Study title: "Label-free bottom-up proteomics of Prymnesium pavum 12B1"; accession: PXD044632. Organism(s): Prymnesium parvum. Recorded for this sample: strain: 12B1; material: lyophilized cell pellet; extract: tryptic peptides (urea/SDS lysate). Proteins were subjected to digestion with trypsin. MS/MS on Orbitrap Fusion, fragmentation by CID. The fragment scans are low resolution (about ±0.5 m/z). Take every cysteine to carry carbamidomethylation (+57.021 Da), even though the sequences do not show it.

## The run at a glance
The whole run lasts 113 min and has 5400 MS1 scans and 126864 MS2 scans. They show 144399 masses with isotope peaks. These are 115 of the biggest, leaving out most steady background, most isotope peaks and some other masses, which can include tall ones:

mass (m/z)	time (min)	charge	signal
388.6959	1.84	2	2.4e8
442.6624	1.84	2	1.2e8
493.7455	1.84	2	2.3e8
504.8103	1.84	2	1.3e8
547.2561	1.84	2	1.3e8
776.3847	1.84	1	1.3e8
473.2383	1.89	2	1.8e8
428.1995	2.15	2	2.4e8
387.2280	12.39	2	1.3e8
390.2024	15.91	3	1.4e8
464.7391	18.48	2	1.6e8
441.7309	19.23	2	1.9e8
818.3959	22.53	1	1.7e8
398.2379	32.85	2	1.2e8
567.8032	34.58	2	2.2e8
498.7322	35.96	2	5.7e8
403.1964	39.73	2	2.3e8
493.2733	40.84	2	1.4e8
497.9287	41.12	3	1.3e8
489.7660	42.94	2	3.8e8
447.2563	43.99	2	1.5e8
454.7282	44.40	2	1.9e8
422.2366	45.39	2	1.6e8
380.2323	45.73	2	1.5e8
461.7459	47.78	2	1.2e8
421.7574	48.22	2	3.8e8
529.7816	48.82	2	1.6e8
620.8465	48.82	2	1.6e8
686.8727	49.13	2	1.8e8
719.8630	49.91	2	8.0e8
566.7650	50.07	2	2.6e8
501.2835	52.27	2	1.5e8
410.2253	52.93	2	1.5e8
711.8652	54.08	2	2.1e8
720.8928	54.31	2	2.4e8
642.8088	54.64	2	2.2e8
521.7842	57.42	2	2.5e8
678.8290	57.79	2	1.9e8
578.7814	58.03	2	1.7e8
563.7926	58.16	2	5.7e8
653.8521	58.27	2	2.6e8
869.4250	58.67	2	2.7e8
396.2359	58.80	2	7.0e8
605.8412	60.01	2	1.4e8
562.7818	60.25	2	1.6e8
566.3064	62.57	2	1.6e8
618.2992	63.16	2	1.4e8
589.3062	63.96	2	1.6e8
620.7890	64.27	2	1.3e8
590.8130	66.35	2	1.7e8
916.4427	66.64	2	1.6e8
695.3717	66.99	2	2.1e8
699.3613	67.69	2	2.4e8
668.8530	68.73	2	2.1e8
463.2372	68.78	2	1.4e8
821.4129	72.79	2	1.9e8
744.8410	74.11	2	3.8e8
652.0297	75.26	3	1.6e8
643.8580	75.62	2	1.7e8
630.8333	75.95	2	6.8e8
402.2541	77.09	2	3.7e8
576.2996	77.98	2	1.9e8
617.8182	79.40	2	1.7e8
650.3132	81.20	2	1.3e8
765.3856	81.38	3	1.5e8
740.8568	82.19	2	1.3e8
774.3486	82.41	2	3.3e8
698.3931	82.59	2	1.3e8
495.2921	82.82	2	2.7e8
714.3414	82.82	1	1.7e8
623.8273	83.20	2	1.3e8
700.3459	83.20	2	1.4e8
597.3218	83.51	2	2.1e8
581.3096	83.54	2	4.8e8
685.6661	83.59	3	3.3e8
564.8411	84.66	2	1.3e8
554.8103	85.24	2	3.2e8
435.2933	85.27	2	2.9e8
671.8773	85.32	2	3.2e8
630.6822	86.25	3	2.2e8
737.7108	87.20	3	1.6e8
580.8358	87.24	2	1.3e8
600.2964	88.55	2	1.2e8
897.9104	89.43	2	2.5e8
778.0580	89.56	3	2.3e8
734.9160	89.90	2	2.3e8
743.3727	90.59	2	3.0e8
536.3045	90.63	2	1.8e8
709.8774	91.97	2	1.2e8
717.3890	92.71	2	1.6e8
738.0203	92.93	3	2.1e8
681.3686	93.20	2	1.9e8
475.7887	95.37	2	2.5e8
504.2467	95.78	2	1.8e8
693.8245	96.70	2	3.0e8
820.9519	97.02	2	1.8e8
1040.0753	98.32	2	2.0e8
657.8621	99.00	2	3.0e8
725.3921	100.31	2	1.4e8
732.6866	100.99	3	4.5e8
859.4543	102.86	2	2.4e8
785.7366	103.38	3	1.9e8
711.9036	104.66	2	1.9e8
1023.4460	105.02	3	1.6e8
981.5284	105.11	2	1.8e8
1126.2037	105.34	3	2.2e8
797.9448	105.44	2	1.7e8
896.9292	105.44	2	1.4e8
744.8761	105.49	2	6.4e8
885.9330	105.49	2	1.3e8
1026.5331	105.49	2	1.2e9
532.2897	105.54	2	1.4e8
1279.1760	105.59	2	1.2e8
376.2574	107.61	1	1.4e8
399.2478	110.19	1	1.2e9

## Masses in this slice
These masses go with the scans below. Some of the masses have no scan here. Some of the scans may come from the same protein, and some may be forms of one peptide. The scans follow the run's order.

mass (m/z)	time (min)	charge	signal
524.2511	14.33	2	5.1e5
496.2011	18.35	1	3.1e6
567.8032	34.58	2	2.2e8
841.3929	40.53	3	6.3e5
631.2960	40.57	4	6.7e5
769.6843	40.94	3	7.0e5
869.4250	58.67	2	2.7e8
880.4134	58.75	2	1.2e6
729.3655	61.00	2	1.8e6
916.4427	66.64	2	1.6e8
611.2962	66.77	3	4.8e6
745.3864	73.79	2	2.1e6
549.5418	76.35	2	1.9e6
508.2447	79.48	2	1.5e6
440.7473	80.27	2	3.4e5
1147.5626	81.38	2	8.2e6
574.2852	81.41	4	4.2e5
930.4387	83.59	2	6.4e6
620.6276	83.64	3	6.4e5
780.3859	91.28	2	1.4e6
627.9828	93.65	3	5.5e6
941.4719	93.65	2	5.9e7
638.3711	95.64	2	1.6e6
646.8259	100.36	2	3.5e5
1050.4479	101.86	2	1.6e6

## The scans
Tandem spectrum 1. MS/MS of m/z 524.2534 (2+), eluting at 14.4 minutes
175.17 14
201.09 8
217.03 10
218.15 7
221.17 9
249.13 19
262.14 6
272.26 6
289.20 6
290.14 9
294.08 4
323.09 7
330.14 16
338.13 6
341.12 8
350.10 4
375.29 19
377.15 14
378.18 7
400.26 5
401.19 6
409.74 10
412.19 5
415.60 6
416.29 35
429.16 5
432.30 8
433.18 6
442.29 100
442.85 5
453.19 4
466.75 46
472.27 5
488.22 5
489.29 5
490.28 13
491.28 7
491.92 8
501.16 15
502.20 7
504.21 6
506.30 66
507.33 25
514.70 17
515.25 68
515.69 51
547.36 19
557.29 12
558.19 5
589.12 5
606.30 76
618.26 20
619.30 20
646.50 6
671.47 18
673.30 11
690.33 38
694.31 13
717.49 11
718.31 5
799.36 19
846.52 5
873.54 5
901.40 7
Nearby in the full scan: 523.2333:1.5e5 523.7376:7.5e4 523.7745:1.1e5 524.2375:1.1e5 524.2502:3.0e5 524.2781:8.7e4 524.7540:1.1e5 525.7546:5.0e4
Explained peaks:
- y1 +R, 175.17
- y2 +S, 262.14
- y3 +L, 375.29
- y4 +D, 490.28
- y5 +E, 619.30
- y6 +A, 690.33
- y7++ +K, 409.74
- y8++ +N, 466.75
- b4, 429.16
- b6 +ED, 673.30
- b8 +LS, 873.54
- y4-H2O, 472.27
- b3-NH3, 341.12
- b4-NH3, 412.19
- a3, 330.14
- precursor-H2O++, 515.25
Ranking:
1) DNKAEDLSR (confidence 90%)

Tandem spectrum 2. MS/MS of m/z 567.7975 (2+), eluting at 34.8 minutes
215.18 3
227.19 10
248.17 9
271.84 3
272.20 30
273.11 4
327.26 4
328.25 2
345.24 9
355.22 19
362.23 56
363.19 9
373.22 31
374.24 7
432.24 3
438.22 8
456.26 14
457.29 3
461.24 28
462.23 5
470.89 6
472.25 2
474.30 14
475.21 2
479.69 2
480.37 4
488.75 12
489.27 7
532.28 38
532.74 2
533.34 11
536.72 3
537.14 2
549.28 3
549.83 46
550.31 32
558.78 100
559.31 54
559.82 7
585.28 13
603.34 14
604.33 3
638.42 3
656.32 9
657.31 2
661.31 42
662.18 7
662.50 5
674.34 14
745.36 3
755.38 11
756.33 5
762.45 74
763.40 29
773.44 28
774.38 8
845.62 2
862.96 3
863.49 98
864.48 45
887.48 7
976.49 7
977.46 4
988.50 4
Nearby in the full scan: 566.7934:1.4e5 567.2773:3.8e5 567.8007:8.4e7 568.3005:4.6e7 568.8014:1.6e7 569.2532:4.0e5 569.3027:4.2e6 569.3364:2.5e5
Explained peaks:
- y2 +TK, 248.17
- y3 +N, 362.23
- y4 +V, 461.24
- y5 +A, 532.28
- y6 +E, 661.31
- y7 +T, 762.45
- y8 +T, 863.49
- y8++, 432.24
- y9 +L, 976.49
- y9++, 488.75
- b3 +TGL, 272.20
- b4 +T, 373.22
- b5 +T, 474.30
- b6 +E, 603.34
- b7 +A, 674.34
- b8 +V, 773.44
- b9 +N, 887.48
- b10 +T, 988.50
- b4-H2O, 355.22
- b5-H2O, 456.26
- b6-H2O, 585.28
- b7-H2O, 656.32
- b8-H2O, 755.38
- a4 or y3-NH3, 345.24
- precursor-H2O++, 558.78
- y3 M+1, 363.19
- b4 M+1, 374.24
- b5-H2O M+1, 457.29
- y4 M+1, 462.23
- b5 M+1, 475.21
- b6 M+1, 604.33
- b7-H2O M+1, 657.31
- y6 M+1, 662.18
- b8-H2O M+1, 756.33
- y7 M+1, 763.40
- b8 M+1, 774.38
- y8 M+1, 864.48
- y9 M+1, 977.46
Ranking:
1) TGLTTEAVNTK (confidence 90%)
From: Uncharacterized protein (AB1Y20_017967, A0AB34JM48)

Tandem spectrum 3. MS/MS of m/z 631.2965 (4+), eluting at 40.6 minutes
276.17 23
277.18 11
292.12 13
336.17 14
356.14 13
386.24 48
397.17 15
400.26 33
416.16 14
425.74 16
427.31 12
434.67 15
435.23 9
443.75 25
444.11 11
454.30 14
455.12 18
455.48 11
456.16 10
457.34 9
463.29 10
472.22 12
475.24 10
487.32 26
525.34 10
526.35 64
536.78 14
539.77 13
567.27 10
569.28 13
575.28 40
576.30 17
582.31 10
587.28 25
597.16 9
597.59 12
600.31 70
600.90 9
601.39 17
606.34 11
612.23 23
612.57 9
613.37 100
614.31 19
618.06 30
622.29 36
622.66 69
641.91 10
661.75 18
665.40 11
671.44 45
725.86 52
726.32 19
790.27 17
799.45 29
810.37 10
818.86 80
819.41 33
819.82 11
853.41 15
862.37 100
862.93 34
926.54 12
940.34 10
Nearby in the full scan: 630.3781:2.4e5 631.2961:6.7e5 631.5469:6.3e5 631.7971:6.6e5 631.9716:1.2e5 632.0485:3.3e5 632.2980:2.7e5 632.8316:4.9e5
Explained peaks:
- y5, 475.24
- y12++, 661.75
- y13++ +Q, 725.86
- y15++ +GE, 818.86
- y16++ +S, 862.37
- y16+++, 575.28
- b4, 416.16
- b5 +A, 487.32
- b6 +L, 600.31
- b7 +A, 671.44
- b8 +Q, 799.45
- b8++, 400.26
- b9++ +S, 443.75
- b11++ +GE, 536.78
- b12++ +Q, 600.90
- b13++ +E, 665.40
- b6-H2O, 582.31
- y17++ or b10-NH3, 926.54
Ranking:
1) SKAEALAQSGEQEDDRCATSVAAK (confidence 99%)
From: proline--tRNA ligase (AB1Y20_000648, A0AB34K5F4)

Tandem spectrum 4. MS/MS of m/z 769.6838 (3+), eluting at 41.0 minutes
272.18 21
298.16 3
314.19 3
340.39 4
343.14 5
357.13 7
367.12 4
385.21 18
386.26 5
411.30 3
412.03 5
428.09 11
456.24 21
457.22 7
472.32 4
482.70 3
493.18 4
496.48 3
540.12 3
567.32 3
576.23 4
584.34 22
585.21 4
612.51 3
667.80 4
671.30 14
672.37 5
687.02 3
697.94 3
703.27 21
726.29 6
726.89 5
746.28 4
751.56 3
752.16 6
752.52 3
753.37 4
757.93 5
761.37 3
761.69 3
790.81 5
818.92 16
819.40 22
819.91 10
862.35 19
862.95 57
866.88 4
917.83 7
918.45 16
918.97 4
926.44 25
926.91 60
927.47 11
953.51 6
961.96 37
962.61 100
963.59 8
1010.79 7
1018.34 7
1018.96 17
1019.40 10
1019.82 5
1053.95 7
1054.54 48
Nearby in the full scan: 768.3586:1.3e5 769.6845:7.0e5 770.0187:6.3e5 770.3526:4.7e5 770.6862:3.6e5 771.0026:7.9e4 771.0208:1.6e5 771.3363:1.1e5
Against scan 3, this peptide measures about 215.13 Da lighter. The peaks in common include that scan's y15++ and y16++. Shifted by that mass: scan 3's b5 to 272.18 (b3 here), b6 to 385.21 (b4 here), b7 to 456.24 (b5 here), b8 to 584.34 (b6 here).
Explained peaks:
- y15++, 818.92
- y16++ +S, 862.35
- y17++ +Q, 926.91
- y18++ +A, 961.96
- y19++ +L, 1018.96
- y20+++ +A, 703.27
- b3 +AEA, 272.18
- b4 +L, 385.21
- b5 +A, 456.24
- b6 +Q, 584.34
- b7 +S, 671.30
- b6-NH3, 567.32
- b4 M+1, 386.26
- b6 M+1, 585.21
- b7 M+1, 672.37
Ranking:
1) AEALAQSGEQEDDRCATSVAAK (confidence 99%)
From: proline--tRNA ligase (AB1Y20_000648, A0AB34K5F4)

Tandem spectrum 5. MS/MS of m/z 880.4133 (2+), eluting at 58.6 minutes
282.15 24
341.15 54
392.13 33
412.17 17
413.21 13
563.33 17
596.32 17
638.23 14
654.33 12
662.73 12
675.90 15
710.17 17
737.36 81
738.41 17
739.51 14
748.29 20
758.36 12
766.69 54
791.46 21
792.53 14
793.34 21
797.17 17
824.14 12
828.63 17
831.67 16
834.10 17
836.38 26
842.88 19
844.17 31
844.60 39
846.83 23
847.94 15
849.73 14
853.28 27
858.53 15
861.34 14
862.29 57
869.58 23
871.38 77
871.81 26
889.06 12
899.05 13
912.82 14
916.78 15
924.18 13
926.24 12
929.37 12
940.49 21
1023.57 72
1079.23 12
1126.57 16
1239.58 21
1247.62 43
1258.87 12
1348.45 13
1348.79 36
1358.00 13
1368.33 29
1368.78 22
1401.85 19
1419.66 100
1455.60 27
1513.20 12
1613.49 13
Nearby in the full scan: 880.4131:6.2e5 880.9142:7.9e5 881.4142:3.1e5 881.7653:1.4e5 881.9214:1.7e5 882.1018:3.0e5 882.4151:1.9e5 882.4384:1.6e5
Explained peaks:
- y4, 392.13
- y11, 1023.57
- y13 +SD(na), 1247.62
- y14 +T, 1348.79
- y15 +A, 1419.66
- y16++ +I, 766.69
- b3 +NLI, 341.15
- b4 +A, 412.17
- b7 +TSD(na), 737.36
- b12, 1126.57
- b13 +I, 1239.58
- b14 +E, 1368.78
- b15 +S, 1455.60
- precursor-H2O++, 871.38
- b7 M+1, 738.41
Ranking:
1) NLIATSDSGSSAIESGTK with a sodium ion in place of a proton (+21.982 Da); the site is not settled (confidence 90%)
From: Uncharacterized protein (AB1Y20_017967, A0AB34JM48)

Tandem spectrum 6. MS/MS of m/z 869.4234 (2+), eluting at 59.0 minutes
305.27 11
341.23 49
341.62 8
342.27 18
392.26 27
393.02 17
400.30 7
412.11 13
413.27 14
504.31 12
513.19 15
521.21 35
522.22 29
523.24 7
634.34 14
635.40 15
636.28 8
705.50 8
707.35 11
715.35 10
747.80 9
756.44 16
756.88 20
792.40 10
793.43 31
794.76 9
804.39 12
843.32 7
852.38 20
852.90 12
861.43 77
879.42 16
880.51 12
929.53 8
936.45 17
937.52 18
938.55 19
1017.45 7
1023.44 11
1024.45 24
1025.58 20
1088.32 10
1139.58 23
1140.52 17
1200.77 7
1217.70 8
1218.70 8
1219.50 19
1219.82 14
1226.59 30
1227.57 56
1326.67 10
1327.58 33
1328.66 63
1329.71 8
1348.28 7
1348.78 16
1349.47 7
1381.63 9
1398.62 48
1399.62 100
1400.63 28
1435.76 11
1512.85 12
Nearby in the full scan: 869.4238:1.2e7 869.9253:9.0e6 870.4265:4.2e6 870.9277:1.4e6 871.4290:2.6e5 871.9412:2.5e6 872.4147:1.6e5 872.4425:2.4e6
Compared with scan 5, the neutral mass is about 21.98 Da lighter. Shared peaks include scan 5's b3, b4, y4 and y11. Shifted by that mass: that scan's b7 to 715.35, b13 to 1217.70, y14 to 1326.67.
Explained peaks:
- y3 +GTK, 305.27
- y4 +S, 392.26
- y5 +E, 521.21
- y6 +I, 634.34
- y7 +A, 705.50
- y8 +S, 792.40
- y9 +S, 879.42
- y10 +G, 936.45
- y11 +S, 1023.44
- y14 +TSD, 1326.67
- b3 +NLI, 341.23
- b4 +A, 412.11
- b5 +T, 513.19
- b7 +SD, 715.35
- b13, 1217.70
- y5-NH3, 504.31
- b10-NH3, 929.53
- b13-NH3, 1200.77
- b14-H2O, 1328.66
- b14-H2O M+1, 1329.71
Ranking:
1) NLIATSDSGSSAIESGTK (confidence 99%)
From: Uncharacterized protein (AB1Y20_017967, A0AB34JM48)

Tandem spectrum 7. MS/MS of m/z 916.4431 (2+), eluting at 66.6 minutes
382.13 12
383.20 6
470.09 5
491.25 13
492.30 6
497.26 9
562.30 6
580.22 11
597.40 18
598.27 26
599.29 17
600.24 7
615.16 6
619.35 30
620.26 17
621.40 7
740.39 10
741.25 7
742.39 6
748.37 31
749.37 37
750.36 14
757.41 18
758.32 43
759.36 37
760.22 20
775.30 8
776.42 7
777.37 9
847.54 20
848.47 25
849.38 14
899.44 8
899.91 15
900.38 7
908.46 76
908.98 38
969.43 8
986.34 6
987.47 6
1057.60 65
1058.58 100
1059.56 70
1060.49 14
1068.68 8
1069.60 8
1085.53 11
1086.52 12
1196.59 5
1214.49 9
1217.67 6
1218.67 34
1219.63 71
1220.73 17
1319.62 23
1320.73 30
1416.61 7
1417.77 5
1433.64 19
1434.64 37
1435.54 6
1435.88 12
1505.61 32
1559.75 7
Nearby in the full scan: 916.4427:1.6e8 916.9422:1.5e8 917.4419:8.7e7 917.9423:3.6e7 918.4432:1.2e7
Explained peaks:
- y5, 491.25
- y6 +A, 562.30
- y7 +G, 619.35
- y8 +E, 748.37
- y9 +V, 847.54
- y11 +PI, 1057.60
- y12 +C, 1217.67
- b7, 615.16
- b8 +C, 775.30
- b5-H2O, 382.13
- b6-NH3, 497.26
- b7-H2O, 597.40
- b7-NH3, 598.27
- b8-H2O, 757.41
- b8-NH3, 758.32
- b12-NH3, 1196.59
- y5 M+1, 492.30
Ranking:
1) GTGLANTCPIVEGASEGAK (confidence 90%)
From: Uncharacterized protein (AB1Y20_017967, A0AB34JM48)

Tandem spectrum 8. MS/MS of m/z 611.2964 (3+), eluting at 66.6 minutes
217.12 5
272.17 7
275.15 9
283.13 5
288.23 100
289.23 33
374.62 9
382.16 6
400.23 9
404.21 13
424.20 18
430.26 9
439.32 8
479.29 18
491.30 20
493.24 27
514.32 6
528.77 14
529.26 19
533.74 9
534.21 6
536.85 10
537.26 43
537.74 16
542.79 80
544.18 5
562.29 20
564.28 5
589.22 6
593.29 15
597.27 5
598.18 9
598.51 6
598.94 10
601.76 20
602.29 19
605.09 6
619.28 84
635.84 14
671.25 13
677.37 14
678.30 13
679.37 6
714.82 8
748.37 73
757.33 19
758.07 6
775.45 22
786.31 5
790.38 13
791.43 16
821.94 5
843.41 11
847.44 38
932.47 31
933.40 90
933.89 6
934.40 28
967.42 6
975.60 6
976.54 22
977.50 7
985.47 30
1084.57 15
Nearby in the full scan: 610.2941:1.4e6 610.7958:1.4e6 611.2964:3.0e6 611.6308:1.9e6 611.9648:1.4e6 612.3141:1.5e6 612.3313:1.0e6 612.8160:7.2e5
Same neutral mass as scan 7, at another charge and at about the same time. The peaks in common include scan 7's b8, y5, y6, y7, y8 and y9.
Explained peaks:
- y3 +GAK, 275.15
- y4 +E, 404.21
- y5 +S, 491.30
- y6 +A, 562.29
- y7 +G, 619.28
- y8 +E, 748.37
- y9 +V, 847.44
- y9++, 424.20
- y11++ +PI, 529.26
- b5, 400.23
- b6 +N, 514.32
- b8 +TC, 775.45
- b10 +PI, 985.47
- b10++, 493.24
- b11 +V, 1084.57
- b11++, 542.79
- b13++ +EG, 635.84
- b14++ +A, 671.25
- b15++ +S, 714.82
- b18++ +EGA, 843.41
- y7-NH3, 602.29
- b5-H2O, 382.16
- b7-H2O, 597.27
- b8-H2O, 757.33
- b10-H2O, 967.42
Ranking:
1) GTGLANTCPIVEGASEGAK (confidence 99%)
From: Uncharacterized protein (AB1Y20_017967, A0AB34JM48)

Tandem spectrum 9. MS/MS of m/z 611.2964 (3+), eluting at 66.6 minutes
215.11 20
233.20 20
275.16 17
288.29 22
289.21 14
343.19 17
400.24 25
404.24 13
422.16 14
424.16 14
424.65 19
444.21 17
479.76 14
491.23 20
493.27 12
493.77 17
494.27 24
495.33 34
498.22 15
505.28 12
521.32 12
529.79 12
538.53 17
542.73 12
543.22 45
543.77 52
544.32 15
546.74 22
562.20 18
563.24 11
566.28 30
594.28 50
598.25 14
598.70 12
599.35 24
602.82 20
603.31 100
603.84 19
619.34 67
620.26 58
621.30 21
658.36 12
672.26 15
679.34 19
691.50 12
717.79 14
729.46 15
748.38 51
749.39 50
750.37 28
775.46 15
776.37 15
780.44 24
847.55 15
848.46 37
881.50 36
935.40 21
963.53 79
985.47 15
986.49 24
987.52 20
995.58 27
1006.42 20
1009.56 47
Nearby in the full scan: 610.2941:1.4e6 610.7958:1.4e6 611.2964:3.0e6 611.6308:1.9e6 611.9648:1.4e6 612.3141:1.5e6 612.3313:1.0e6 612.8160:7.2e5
The same precursor as scan 8 and at about the same time. The peaks in common include that scan's y3, y4, y5, y6, y7, y8, y9 and y9++.
Explained peaks:
- y3 +GAK, 275.16
- y4 +E, 404.24
- y5 +S, 491.23
- y6 +A, 562.20
- y7 +G, 619.34
- y8 +E, 748.38
- y9 +V, 847.55
- y9++, 424.16
- b5, 400.24
- b8 +NTC, 775.46
- b10 +PI, 985.47
- b10++, 493.27
- b11++ +V, 543.22
- b7-NH3 or b12-H2O++, 598.25
Ranking:
1) GTGLANTCPIVEGASEGAK (confidence 90%)
From: Uncharacterized protein (AB1Y20_017967, A0AB34JM48)

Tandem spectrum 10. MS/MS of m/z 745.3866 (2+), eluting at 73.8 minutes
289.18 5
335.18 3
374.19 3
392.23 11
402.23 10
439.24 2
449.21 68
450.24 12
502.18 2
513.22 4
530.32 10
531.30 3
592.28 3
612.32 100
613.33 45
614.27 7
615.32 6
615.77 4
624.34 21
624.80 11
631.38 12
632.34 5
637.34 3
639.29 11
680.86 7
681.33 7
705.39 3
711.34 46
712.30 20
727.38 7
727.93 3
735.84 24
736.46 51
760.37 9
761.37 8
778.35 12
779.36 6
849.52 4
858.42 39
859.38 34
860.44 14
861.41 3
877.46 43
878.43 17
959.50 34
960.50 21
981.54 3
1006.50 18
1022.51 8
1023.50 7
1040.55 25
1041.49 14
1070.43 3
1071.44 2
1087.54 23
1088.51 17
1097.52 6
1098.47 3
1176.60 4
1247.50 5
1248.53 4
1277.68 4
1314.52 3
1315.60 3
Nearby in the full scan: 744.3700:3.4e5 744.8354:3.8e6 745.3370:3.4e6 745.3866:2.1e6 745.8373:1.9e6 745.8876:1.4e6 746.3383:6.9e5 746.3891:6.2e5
Explained peaks:
- y6, 592.28
- y7 +L, 705.39
- y9 +GD, 877.46
- y9++, 439.24
- y10 +E, 1006.50
- y12 +GI, 1176.60
- y13 +T, 1277.68
- y13++, 639.29
- b10-H2O, 981.54
- a14, 1315.60
- precursor-H2O++, 736.46
- y9 M+1, 878.43
Ranking:
1) VLTGIEGDLTTEGGK (confidence 55%)
From: Uncharacterized protein (AB1Y20_017967, A0AB34JM48), if the peptide is right

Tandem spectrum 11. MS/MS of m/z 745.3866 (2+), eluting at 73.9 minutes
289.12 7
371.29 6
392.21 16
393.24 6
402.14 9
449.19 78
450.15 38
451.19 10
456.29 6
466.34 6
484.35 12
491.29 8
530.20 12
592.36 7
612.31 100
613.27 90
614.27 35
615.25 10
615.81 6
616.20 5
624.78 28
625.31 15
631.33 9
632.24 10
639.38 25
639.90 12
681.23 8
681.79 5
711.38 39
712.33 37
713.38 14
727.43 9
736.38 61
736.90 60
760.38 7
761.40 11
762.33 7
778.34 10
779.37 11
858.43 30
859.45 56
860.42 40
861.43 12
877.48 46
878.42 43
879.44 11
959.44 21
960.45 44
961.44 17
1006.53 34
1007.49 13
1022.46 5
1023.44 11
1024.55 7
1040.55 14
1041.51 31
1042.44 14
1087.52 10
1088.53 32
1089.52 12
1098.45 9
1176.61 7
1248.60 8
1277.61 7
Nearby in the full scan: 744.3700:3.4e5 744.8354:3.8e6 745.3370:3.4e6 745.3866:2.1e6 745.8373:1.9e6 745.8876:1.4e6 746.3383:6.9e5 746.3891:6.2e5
Explained peaks:
- y5, 491.29
- y6 +T, 592.36
- y9 +GDL, 877.48
- y10 +E, 1006.53
- y12 +GI, 1176.61
- y13 +T, 1277.61
- y13++, 639.38
- b4, 371.29
- b5 +I, 484.35
- b5-H2O, 466.34
- a5, 456.29
- precursor-H2O++, 736.38
- y10 M+1, 1007.49
Ranking:
1) VLTGIEGDLTTEGGK (confidence 99%)
From: Uncharacterized protein (AB1Y20_017967, A0AB34JM48)

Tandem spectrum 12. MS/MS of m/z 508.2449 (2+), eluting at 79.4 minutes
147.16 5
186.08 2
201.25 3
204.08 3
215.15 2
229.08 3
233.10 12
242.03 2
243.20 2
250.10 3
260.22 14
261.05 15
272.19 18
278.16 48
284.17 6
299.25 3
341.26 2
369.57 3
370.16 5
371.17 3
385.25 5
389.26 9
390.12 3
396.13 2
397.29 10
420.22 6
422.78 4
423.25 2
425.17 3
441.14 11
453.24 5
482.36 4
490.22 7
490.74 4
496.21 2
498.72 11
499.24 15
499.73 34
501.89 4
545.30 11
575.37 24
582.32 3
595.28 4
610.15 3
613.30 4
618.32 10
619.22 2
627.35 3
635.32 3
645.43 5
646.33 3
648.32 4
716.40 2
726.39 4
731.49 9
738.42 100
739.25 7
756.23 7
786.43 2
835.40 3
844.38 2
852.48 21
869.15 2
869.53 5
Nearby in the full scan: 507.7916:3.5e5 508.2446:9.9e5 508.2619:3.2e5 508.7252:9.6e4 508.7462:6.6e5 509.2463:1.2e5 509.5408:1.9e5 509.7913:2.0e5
Explained peaks:
- y1 +K, 147.16
- y2 +L, 260.22
- y3 +E, 389.26
- y4 +W, 575.37
- y5 +Y, 738.42
- y6 +N, 852.48
- b2 +YN, 278.16
- b3 +Y, 441.14
- b4 +W, 627.35
- b5 +E, 756.23
- b6 +L, 869.53
- y6-NH3, 835.40
- b2-NH3, 261.05
- b3-H2O, 423.25
- a2, 250.10
- precursor-H2O++, 499.73
- y3 M+1, 390.12
Ranking:
1) YNYWELK (confidence 99%)
From: proline--tRNA ligase (AB1Y20_000648, A0AB34K5F4)

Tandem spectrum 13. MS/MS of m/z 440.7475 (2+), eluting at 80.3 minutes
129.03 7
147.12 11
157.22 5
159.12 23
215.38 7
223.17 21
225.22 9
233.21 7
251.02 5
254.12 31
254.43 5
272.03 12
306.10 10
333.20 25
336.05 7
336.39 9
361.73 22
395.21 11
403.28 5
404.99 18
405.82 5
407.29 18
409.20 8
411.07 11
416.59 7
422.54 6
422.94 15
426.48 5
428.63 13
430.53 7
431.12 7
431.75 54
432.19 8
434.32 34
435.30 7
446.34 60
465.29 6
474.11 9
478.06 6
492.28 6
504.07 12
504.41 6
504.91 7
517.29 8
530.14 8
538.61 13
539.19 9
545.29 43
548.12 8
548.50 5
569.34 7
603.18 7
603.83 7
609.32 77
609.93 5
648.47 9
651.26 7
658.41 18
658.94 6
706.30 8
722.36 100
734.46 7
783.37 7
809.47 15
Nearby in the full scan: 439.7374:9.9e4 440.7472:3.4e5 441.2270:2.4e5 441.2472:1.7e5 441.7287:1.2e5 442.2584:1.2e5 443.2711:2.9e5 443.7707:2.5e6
Explained peaks:
- y1 +K, 147.12
- y2 +W, 333.20
- y3 +L, 446.34
- y4 +Y, 609.32
- y5 +I, 722.36
- y5++, 361.73
- y6 +S, 809.47
- b3 +ASI, 272.03
- b6 +YLW, 734.46
- y1-H2O, 129.03
- b3-H2O, 254.12
- precursor-H2O++, 431.75
Ranking:
1) ASIYLWK (confidence 99%)
From: LNS2/PITP domain-containing protein (AB1Y20_002425, A0AB34J967)

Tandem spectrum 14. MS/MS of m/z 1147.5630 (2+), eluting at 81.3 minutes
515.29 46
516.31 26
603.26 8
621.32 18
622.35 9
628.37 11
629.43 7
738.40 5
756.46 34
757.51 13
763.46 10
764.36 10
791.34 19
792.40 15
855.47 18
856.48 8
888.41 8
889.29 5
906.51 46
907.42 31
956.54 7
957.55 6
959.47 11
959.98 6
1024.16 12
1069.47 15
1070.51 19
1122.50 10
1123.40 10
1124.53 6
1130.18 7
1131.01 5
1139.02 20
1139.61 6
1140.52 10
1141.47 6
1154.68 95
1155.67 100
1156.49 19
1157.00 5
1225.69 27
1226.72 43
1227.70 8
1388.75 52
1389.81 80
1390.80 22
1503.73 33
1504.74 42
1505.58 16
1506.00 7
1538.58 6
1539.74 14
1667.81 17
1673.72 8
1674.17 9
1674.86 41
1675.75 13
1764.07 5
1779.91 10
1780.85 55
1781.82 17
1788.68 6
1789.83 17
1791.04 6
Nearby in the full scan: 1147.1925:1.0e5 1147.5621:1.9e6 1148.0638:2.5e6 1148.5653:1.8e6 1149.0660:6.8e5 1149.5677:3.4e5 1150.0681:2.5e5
Explained peaks:
- y5, 515.29
- y6 +L, 628.37
- y7 +Q, 756.46
- y8 +V, 855.47
- y9 +T, 956.54
- y11 +PT, 1154.68
- y12 +A, 1225.69
- y13 +Y, 1388.75
- y14 +D, 1503.73
- b5, 621.32
- b7 +GI, 791.34
- b8 +D, 906.51
- b9 +Y, 1069.47
- b10 +A, 1140.52
- b16, 1779.91
- y7-H2O, 738.40
- b5-H2O, 603.26
- b8-H2O, 888.41
- b10-H2O, 1122.50
- a7, 763.46
- b5 M+1, 622.35
- y7 M+1, 757.51
- y8 M+1, 856.48
- b8 M+1, 907.42
- b10 M+1, 1141.47
Ranking:
1) FTEKDGIDYAPTTVQLPGGER (confidence 99%)
From: Uncharacterized protein (AB1Y20_017967, A0AB34JM48)

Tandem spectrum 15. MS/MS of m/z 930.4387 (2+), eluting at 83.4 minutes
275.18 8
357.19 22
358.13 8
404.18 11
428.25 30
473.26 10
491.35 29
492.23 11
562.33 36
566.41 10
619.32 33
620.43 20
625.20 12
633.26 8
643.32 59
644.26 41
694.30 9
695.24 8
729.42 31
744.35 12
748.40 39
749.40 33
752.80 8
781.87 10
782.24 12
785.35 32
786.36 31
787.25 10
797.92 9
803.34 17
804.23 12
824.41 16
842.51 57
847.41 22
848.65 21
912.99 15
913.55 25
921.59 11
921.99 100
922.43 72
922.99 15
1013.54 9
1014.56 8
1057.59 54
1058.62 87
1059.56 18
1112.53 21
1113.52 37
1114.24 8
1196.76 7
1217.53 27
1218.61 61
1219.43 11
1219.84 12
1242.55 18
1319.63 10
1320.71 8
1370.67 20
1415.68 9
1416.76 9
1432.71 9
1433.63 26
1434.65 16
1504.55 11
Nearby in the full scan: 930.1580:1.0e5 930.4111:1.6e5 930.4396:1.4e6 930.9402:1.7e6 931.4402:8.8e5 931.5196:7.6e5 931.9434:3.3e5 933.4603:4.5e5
Compared with scan 7, this peptide measures about 27.99 Da heavier. The peaks in common include scan 7's y5, y6, y7, y8, y9, y11 and y12. Moved by the same mass: scan 7's b7 to 643.32, b8 to 803.34.
Explained peaks:
- y3 +GAK, 275.18
- y4 +E, 404.18
- y5 +S, 491.35
- y6 +A, 562.33
- y7 +G, 619.32
- y8 +E, 748.40
- y9 +V, 847.41
- y11 +PI, 1057.59
- y12 +C, 1217.53
- y14 +NT, 1432.71
- y15++ +A, 752.80
- b4, 357.19
- b5 +A, 428.25
- b7 +NT, 643.32
- b8 +C, 803.34
- b10 +PI, 1013.54
- b11 +V, 1112.53
- y5-H2O, 473.26
- y14-NH3, 1415.68
- b8-H2O, 785.35
- precursor-H2O++, 921.59
- precursor-NH3++, 922.43
- y5 M+1, 492.23
- y14-NH3 M+1, 1416.76
Ranking:
1) (fo)-GTGLANTCPIVEGASEGAK (confidence 90%)
From: Uncharacterized protein (AB1Y20_017967, A0AB34JM48)

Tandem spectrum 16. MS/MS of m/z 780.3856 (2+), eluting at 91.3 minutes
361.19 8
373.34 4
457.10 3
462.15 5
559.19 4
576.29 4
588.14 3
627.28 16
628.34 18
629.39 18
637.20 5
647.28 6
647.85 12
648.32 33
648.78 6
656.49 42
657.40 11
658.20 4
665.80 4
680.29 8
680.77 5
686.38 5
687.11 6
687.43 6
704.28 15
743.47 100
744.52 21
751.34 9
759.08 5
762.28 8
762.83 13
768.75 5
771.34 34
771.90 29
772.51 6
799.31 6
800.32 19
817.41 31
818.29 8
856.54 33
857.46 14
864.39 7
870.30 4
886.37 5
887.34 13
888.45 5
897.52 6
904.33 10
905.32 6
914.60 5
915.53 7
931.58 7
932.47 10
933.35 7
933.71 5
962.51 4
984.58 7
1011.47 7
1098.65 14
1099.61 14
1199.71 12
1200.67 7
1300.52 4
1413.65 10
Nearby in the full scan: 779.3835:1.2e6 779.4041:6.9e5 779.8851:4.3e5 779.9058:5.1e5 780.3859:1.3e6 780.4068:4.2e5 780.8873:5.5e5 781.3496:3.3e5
Explained peaks:
- y3 +LLK, 373.34
- y6 +PAD, 656.49
- y7 +S, 743.47
- y8 +I, 856.54
- y9 +Q, 984.58
- y10 +N, 1098.65
- y11 +T, 1199.71
- y12++ +M, 665.80
- b3 +NDM, 361.19
- b4 +T, 462.15
- b5 +N, 576.29
- b6 +Q, 704.28
- b7 +I, 817.41
- b8 +S, 904.33
- b12, 1300.52
- b13 +L, 1413.65
- b5-NH3, 559.19
- b6-H2O, 686.38
- b7-H2O, 799.31
- b7-NH3, 800.32
- b8-H2O, 886.37
- b8-NH3, 887.34
- precursor-H2O++, 771.34
- y6 M+1, 657.40
- y7 M+1, 744.52
- b7 M+1, 818.29
- y8 M+1, 857.46
- b8-NH3 M+1, 888.45
- b8 M+1, 905.32
- y11 M+1, 1200.67
Ranking:
1) NDMTNQISPADLLK (confidence 99%)
From: proline--tRNA ligase (AB1Y20_000648, A0AB34K5F4)

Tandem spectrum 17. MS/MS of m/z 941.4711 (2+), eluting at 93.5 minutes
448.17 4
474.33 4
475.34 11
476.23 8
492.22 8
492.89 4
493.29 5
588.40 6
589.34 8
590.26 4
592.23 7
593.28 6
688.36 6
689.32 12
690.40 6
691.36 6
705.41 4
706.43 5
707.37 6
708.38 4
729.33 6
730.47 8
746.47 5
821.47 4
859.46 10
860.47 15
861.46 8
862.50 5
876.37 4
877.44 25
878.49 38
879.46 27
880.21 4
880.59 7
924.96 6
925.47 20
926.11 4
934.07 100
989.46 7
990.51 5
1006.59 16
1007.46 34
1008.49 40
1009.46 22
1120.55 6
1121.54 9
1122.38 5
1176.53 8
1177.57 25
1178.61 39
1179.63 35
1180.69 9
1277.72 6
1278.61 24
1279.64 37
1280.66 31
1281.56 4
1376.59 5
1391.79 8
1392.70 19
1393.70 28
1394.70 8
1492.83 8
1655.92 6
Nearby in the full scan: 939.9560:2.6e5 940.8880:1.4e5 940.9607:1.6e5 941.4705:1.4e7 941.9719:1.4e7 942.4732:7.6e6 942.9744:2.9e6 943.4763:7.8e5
Against scan 11, this peptide measures about 392.17 Da heavier. Recurring here: that scan's y6, y9, y10, y12 and y13. Shifted by that mass: scan 11's b5 to 876.37 (b8 here).
Explained peaks:
- y6, 592.23
- y7 +L, 705.41
- y9 +GD, 877.44
- y10 +E, 1006.59
- y12 +GI, 1176.53
- y13 +T, 1277.72
- b4, 492.22
- b6 +LT, 706.43
- b8 +GI, 876.37
- b11 +EGD, 1177.57
- b13 +LT, 1391.79
- b14 +T, 1492.83
- y9-NH3, 860.47
- y10-NH3, 989.46
- b4-NH3, 475.34
- b5-NH3, 588.40
- b6-NH3, 689.32
- b7-NH3, 746.47
- b8-NH3 or y9-H2O, 859.46
- b6-NH3 M+1, 690.40
- y9-NH3 M+1, 861.46
- y10-NH3 M+1, 990.51
Ranking:
1) QTYVLTGIEGDLTTEGGK (confidence 99%)
From: Uncharacterized protein (AB1Y20_017967, A0AB34JM48)

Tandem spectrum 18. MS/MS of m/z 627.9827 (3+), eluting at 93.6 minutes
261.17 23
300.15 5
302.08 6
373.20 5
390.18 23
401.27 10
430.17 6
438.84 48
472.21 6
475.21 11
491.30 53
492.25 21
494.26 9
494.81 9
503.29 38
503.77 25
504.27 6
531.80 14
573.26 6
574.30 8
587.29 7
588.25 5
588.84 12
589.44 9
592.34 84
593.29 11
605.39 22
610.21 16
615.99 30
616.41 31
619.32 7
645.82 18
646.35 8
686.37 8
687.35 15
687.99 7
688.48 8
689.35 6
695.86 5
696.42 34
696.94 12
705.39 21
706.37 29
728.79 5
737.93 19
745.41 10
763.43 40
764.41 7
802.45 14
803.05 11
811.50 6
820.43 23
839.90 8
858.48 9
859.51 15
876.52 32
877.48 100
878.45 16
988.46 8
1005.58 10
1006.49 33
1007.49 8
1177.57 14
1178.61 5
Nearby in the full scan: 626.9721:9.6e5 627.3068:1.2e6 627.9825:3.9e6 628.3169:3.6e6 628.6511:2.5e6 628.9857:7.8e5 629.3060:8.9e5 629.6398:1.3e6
The same neutral mass as scan 17, in a different charge state and at about the same time. Recurring here: that scan's b6, b8, b11, y6, y7 and y10.
Explained peaks:
- y3 +GGK, 261.17
- y4 +E, 390.18
- y5 +T, 491.30
- y6 +T, 592.34
- y7 +L, 705.39
- y8 +D, 820.43
- y10 +EG, 1006.49
- y12++ +GI, 588.84
- y14++ +LT, 695.86
- b5, 605.39
- b6 +T, 706.37
- b7 +G, 763.43
- b8 +I, 876.52
- b9 +E, 1005.58
- b9++, 503.29
- b10++ +G, 531.80
- b11 +D, 1177.57
- b11++, 589.44
- b12++ +L, 645.82
- b15++ +TTE, 811.50
- b16++ +G, 839.90
- y4-NH3, 373.20
- y6-H2O, 574.30
- b4-NH3, 475.21
- b5-H2O, 587.29
- b8-H2O, 858.48
- b9-H2O++, 494.26
- b14-H2O++, 737.93
- b8++ or y9++, 438.84
- y15++ or b7-H2O, 745.41
- y8-H2O or b15-H2O++, 802.45
- b8-NH3 or b17-H2O++, 859.51
- y9 or y17++, 877.48
- y10-H2O or b9-NH3, 988.46
- y6 M+1, 593.29
- b7 M+1, 764.41
- y10 M+1, 1007.49
- b11 M+1, 1178.61
Ranking:
1) QTYVLTGIEGDLTTEGGK (confidence 99%)
From: Uncharacterized protein (AB1Y20_017967, A0AB34JM48)

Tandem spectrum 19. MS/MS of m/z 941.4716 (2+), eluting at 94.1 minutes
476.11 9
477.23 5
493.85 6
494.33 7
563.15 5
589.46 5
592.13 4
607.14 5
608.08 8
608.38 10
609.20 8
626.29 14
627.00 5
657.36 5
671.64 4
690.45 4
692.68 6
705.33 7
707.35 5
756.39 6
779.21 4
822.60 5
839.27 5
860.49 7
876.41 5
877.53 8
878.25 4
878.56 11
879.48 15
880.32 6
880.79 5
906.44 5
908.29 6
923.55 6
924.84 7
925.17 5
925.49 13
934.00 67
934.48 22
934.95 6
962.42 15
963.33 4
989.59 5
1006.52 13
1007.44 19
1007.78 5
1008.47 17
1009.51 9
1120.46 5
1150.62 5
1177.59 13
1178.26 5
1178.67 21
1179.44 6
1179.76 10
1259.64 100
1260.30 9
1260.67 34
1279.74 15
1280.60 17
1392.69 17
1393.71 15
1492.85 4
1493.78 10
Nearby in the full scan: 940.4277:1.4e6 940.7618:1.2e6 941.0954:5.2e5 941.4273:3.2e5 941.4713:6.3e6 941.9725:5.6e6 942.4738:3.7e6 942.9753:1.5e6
The same precursor as scan 17. The peaks in common include scan 17's b8, b11, b14, y7 and y10.
Explained peaks:
- y7, 705.33
- y10 +EGD, 1006.52
- b8, 876.41
- b11 +EGD, 1177.59
- b14 +LTT, 1492.85
- y9-NH3, 860.49
- y10-NH3, 989.59
- y13-H2O, 1259.64
Ranking:
1) QTYVLTGIEGDLTTEGGK (confidence 90%)
From: Uncharacterized protein (AB1Y20_017967, A0AB34JM48)

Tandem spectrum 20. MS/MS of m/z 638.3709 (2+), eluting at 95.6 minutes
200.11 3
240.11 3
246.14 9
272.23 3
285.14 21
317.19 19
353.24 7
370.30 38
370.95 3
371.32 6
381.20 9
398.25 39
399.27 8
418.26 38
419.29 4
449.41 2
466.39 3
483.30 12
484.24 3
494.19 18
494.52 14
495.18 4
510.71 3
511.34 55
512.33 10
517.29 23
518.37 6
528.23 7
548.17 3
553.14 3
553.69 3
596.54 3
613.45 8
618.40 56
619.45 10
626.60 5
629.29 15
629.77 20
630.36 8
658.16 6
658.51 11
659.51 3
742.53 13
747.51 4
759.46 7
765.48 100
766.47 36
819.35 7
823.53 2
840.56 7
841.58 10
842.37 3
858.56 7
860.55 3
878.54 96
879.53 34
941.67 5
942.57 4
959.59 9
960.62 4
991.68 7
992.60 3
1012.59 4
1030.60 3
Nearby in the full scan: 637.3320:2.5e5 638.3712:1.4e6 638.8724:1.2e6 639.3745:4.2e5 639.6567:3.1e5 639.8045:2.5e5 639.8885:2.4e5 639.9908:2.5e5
Explained peaks:
- y2 +AR, 246.14
- y3 +A, 317.19
- y4 +T, 418.26
- y5 +V, 517.29
- y6 +T, 618.40
- y7 +F, 765.48
- y8 +L, 878.54
- y9 +I, 991.68
- b3 +LGN, 285.14
- b4 +I, 398.25
- b5 +L, 511.34
- b6 +F, 658.51
- b7 +T, 759.46
- b8 +V, 858.56
- b9 +T, 959.59
- b10 +A, 1030.60
- y7-H2O, 747.51
- y8-H2O, 860.55
- b4-NH3, 381.20
- b5-NH3, 494.19
- b8-H2O, 840.56
- b8-NH3, 841.58
- b9-H2O, 941.67
- b10-H2O, 1012.59
- a4, 370.30
- a5, 483.30
- precursor-H2O++, 629.29
- b4 M+1, 399.27
- y4 M+1, 419.29
- b5 M+1, 512.33
- y5 M+1, 518.37
- y6 M+1, 619.45
- b6 M+1, 659.51
- y7 M+1, 766.47
- y8 M+1, 879.53
- b9 M+1, 960.62
- y9 M+1, 992.60
Ranking:
1) LGNILFTVTAAR (confidence 99%)
From: proline--tRNA ligase (AB1Y20_000648, A0AB34K5F4)

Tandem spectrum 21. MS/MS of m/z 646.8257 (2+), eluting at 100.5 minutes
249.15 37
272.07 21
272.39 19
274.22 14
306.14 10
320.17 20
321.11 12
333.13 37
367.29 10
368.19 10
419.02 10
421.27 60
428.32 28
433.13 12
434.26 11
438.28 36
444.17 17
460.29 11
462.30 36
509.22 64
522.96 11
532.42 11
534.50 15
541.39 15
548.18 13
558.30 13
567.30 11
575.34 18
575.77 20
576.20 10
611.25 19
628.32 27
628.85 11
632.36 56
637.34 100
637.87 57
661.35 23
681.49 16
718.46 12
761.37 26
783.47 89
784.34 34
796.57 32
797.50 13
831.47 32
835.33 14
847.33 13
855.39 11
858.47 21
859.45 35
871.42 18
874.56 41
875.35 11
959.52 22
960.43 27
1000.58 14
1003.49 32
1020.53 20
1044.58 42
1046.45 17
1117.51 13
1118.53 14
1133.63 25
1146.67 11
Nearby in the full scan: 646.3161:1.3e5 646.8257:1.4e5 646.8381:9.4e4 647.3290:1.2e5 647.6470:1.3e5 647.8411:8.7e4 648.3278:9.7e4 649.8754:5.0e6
Explained peaks:
- y2 +WK, 333.13
- y3 +E, 462.30
- y4 +I, 575.34
- y5 +G, 632.36
- y7 +EL, 874.56
- y8 +E, 1003.49
- y9++ +F, 575.77
- b5, 548.18
- b6 +L, 661.35
- b7 +G, 718.46
- b8 +I, 831.47
- b9 +E, 960.43
- b10 +W, 1146.67
- y4-NH3, 558.30
- b3-H2O, 272.07
- a10, 1118.53
- precursor-H2O++, 637.34
Ranking:
1) AAFEELGIEWK (confidence 99%)
From: proline--tRNA ligase (AB1Y20_000648, A0AB34K5F4)

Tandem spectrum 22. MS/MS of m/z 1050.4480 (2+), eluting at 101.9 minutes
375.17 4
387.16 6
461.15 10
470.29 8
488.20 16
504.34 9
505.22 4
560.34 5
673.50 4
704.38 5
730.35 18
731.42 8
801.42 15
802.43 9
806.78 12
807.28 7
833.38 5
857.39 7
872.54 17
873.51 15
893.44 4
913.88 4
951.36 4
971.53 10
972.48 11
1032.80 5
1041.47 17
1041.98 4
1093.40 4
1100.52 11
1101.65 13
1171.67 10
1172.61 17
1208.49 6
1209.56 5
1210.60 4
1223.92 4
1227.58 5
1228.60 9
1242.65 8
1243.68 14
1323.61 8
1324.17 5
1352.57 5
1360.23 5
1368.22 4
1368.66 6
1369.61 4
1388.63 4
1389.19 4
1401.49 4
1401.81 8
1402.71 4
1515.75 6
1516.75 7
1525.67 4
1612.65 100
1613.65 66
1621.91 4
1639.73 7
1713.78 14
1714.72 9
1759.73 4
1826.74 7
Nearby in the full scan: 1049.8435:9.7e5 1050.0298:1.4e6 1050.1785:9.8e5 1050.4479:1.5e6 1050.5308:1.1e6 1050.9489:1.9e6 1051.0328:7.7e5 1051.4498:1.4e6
Explained peaks:
- y7, 833.38
- y9 +EM, 1093.40
- y10 +D, 1208.49
- y12 +FC, 1515.75
- y13 +P, 1612.65
- y13++, 806.78
- y14 +T, 1713.78
- y14++, 857.39
- y15++ +L, 913.88
- b3 +LCL, 387.16
- b4 +T, 488.20
- b12, 1525.67
- b4-H2O, 470.29
- precursor-H2O++, 1041.47
- y10 M+1, 1209.56
- y12 M+1, 1516.75
- y13 M+1, 1613.65
- y14 M+1, 1714.72
Ranking:
1) LCLTPFCDEMEEEEAVK (confidence 99%)
From: proline--tRNA ligase (AB1Y20_000648, A0AB34K5F4)

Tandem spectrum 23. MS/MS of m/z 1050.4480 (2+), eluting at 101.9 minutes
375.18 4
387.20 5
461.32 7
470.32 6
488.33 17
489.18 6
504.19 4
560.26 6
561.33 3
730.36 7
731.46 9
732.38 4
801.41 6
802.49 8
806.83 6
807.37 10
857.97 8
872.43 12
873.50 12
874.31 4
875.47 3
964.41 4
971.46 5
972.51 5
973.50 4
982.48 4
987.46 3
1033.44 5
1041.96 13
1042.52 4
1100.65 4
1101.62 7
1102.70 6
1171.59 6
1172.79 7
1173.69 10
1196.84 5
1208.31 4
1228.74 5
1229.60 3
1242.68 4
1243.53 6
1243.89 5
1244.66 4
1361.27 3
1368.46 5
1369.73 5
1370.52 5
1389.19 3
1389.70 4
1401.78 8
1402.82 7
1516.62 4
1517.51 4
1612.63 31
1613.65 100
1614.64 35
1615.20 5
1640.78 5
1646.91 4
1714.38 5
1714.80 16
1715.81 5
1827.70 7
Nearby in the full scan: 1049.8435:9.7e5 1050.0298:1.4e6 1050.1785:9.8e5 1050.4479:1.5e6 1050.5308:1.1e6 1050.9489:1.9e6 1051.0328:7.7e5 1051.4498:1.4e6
The same precursor as scan 22 and at about the same time. The peaks in common include scan 22's b3, b4, y13 and y13++.
Explained peaks:
- y8, 964.41
- y13, 1612.63
- y13++, 806.83
- b3 +LCL, 387.20
- b4 +T, 488.33
- b4-H2O, 470.32
- b4 M+1, 489.18
Ranking:
1) LCLTPFCDEMEEEEAVK (confidence 90%)
From: proline--tRNA ligase (AB1Y20_000648, A0AB34K5F4)

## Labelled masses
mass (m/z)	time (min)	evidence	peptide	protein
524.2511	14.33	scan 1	DNKAEDLSR	-
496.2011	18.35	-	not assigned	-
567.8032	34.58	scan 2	TGLTTEAVNTK	Uncharacterized protein (A0AB34JM48)
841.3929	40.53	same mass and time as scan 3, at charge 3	SKAEALAQSGEQEDDRCATSVAAK	proline--tRNA ligase (A0AB34K5F4)
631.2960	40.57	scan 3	SKAEALAQSGEQEDDRCATSVAAK	proline--tRNA ligase (A0AB34K5F4)
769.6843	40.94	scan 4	AEALAQSGEQEDDRCATSVAAK	proline--tRNA ligase (A0AB34K5F4)
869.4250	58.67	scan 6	NLIATSDSGSSAIESGTK	Uncharacterized protein (A0AB34JM48)
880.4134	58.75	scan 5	NLIATSDSGSSAIESGTK with a sodium ion in place of a proton (+21.982 Da) (unlocalised)	Uncharacterized protein (A0AB34JM48)
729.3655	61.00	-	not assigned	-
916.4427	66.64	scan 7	GTGLANTCPIVEGASEGAK	Uncharacterized protein (A0AB34JM48)
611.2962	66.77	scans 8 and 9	GTGLANTCPIVEGASEGAK	Uncharacterized protein (A0AB34JM48)
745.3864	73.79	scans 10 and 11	VLTGIEGDLTTEGGK	Uncharacterized protein (A0AB34JM48)
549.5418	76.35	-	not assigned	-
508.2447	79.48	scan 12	YNYWELK	proline--tRNA ligase (A0AB34K5F4)
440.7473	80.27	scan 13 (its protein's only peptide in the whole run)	ASIYLWK	LNS2/PITP domain-containing protein (A0AB34J967) (rests on one peptide)
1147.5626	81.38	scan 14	FTEKDGIDYAPTTVQLPGGER	Uncharacterized protein (A0AB34JM48)
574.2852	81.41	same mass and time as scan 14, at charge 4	FTEKDGIDYAPTTVQLPGGER	Uncharacterized protein (A0AB34JM48)
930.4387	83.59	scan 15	(fo)-GTGLANTCPIVEGASEGAK	Uncharacterized protein (A0AB34JM48)
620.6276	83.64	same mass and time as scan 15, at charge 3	(fo)-GTGLANTCPIVEGASEGAK	Uncharacterized protein (A0AB34JM48)
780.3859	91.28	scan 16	NDMTNQISPADLLK	proline--tRNA ligase (A0AB34K5F4)
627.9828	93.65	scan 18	QTYVLTGIEGDLTTEGGK	Uncharacterized protein (A0AB34JM48)
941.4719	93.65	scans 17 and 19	QTYVLTGIEGDLTTEGGK	Uncharacterized protein (A0AB34JM48)
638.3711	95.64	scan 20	LGNILFTVTAAR	proline--tRNA ligase (A0AB34K5F4)
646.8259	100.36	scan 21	AAFEELGIEWK	proline--tRNA ligase (A0AB34K5F4)
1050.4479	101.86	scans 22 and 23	LCLTPFCDEMEEEEAVK	proline--tRNA ligase (A0AB34K5F4)

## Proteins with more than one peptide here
- Scans 2, 5, 6, 7, 8, 9, 11, 14, 15, 17, 18 and 19: 6 peptides of Uncharacterized protein (AB1Y20_017967, A0AB34JM48). These scans cover residues 74-92, 123-133, 138-155, 158-178 and 187-204 of its 312 residues. Scan 10 may belong here too.
- Scans 3, 4, 12, 16, 20, 21, 22 and 23: 7 peptides of proline--tRNA ligase (AB1Y20_000648, A0AB34K5F4). These scans cover residues 8-18, 62-73, 145-158, 569-575, 656-672 and 675-698 of its 731 residues.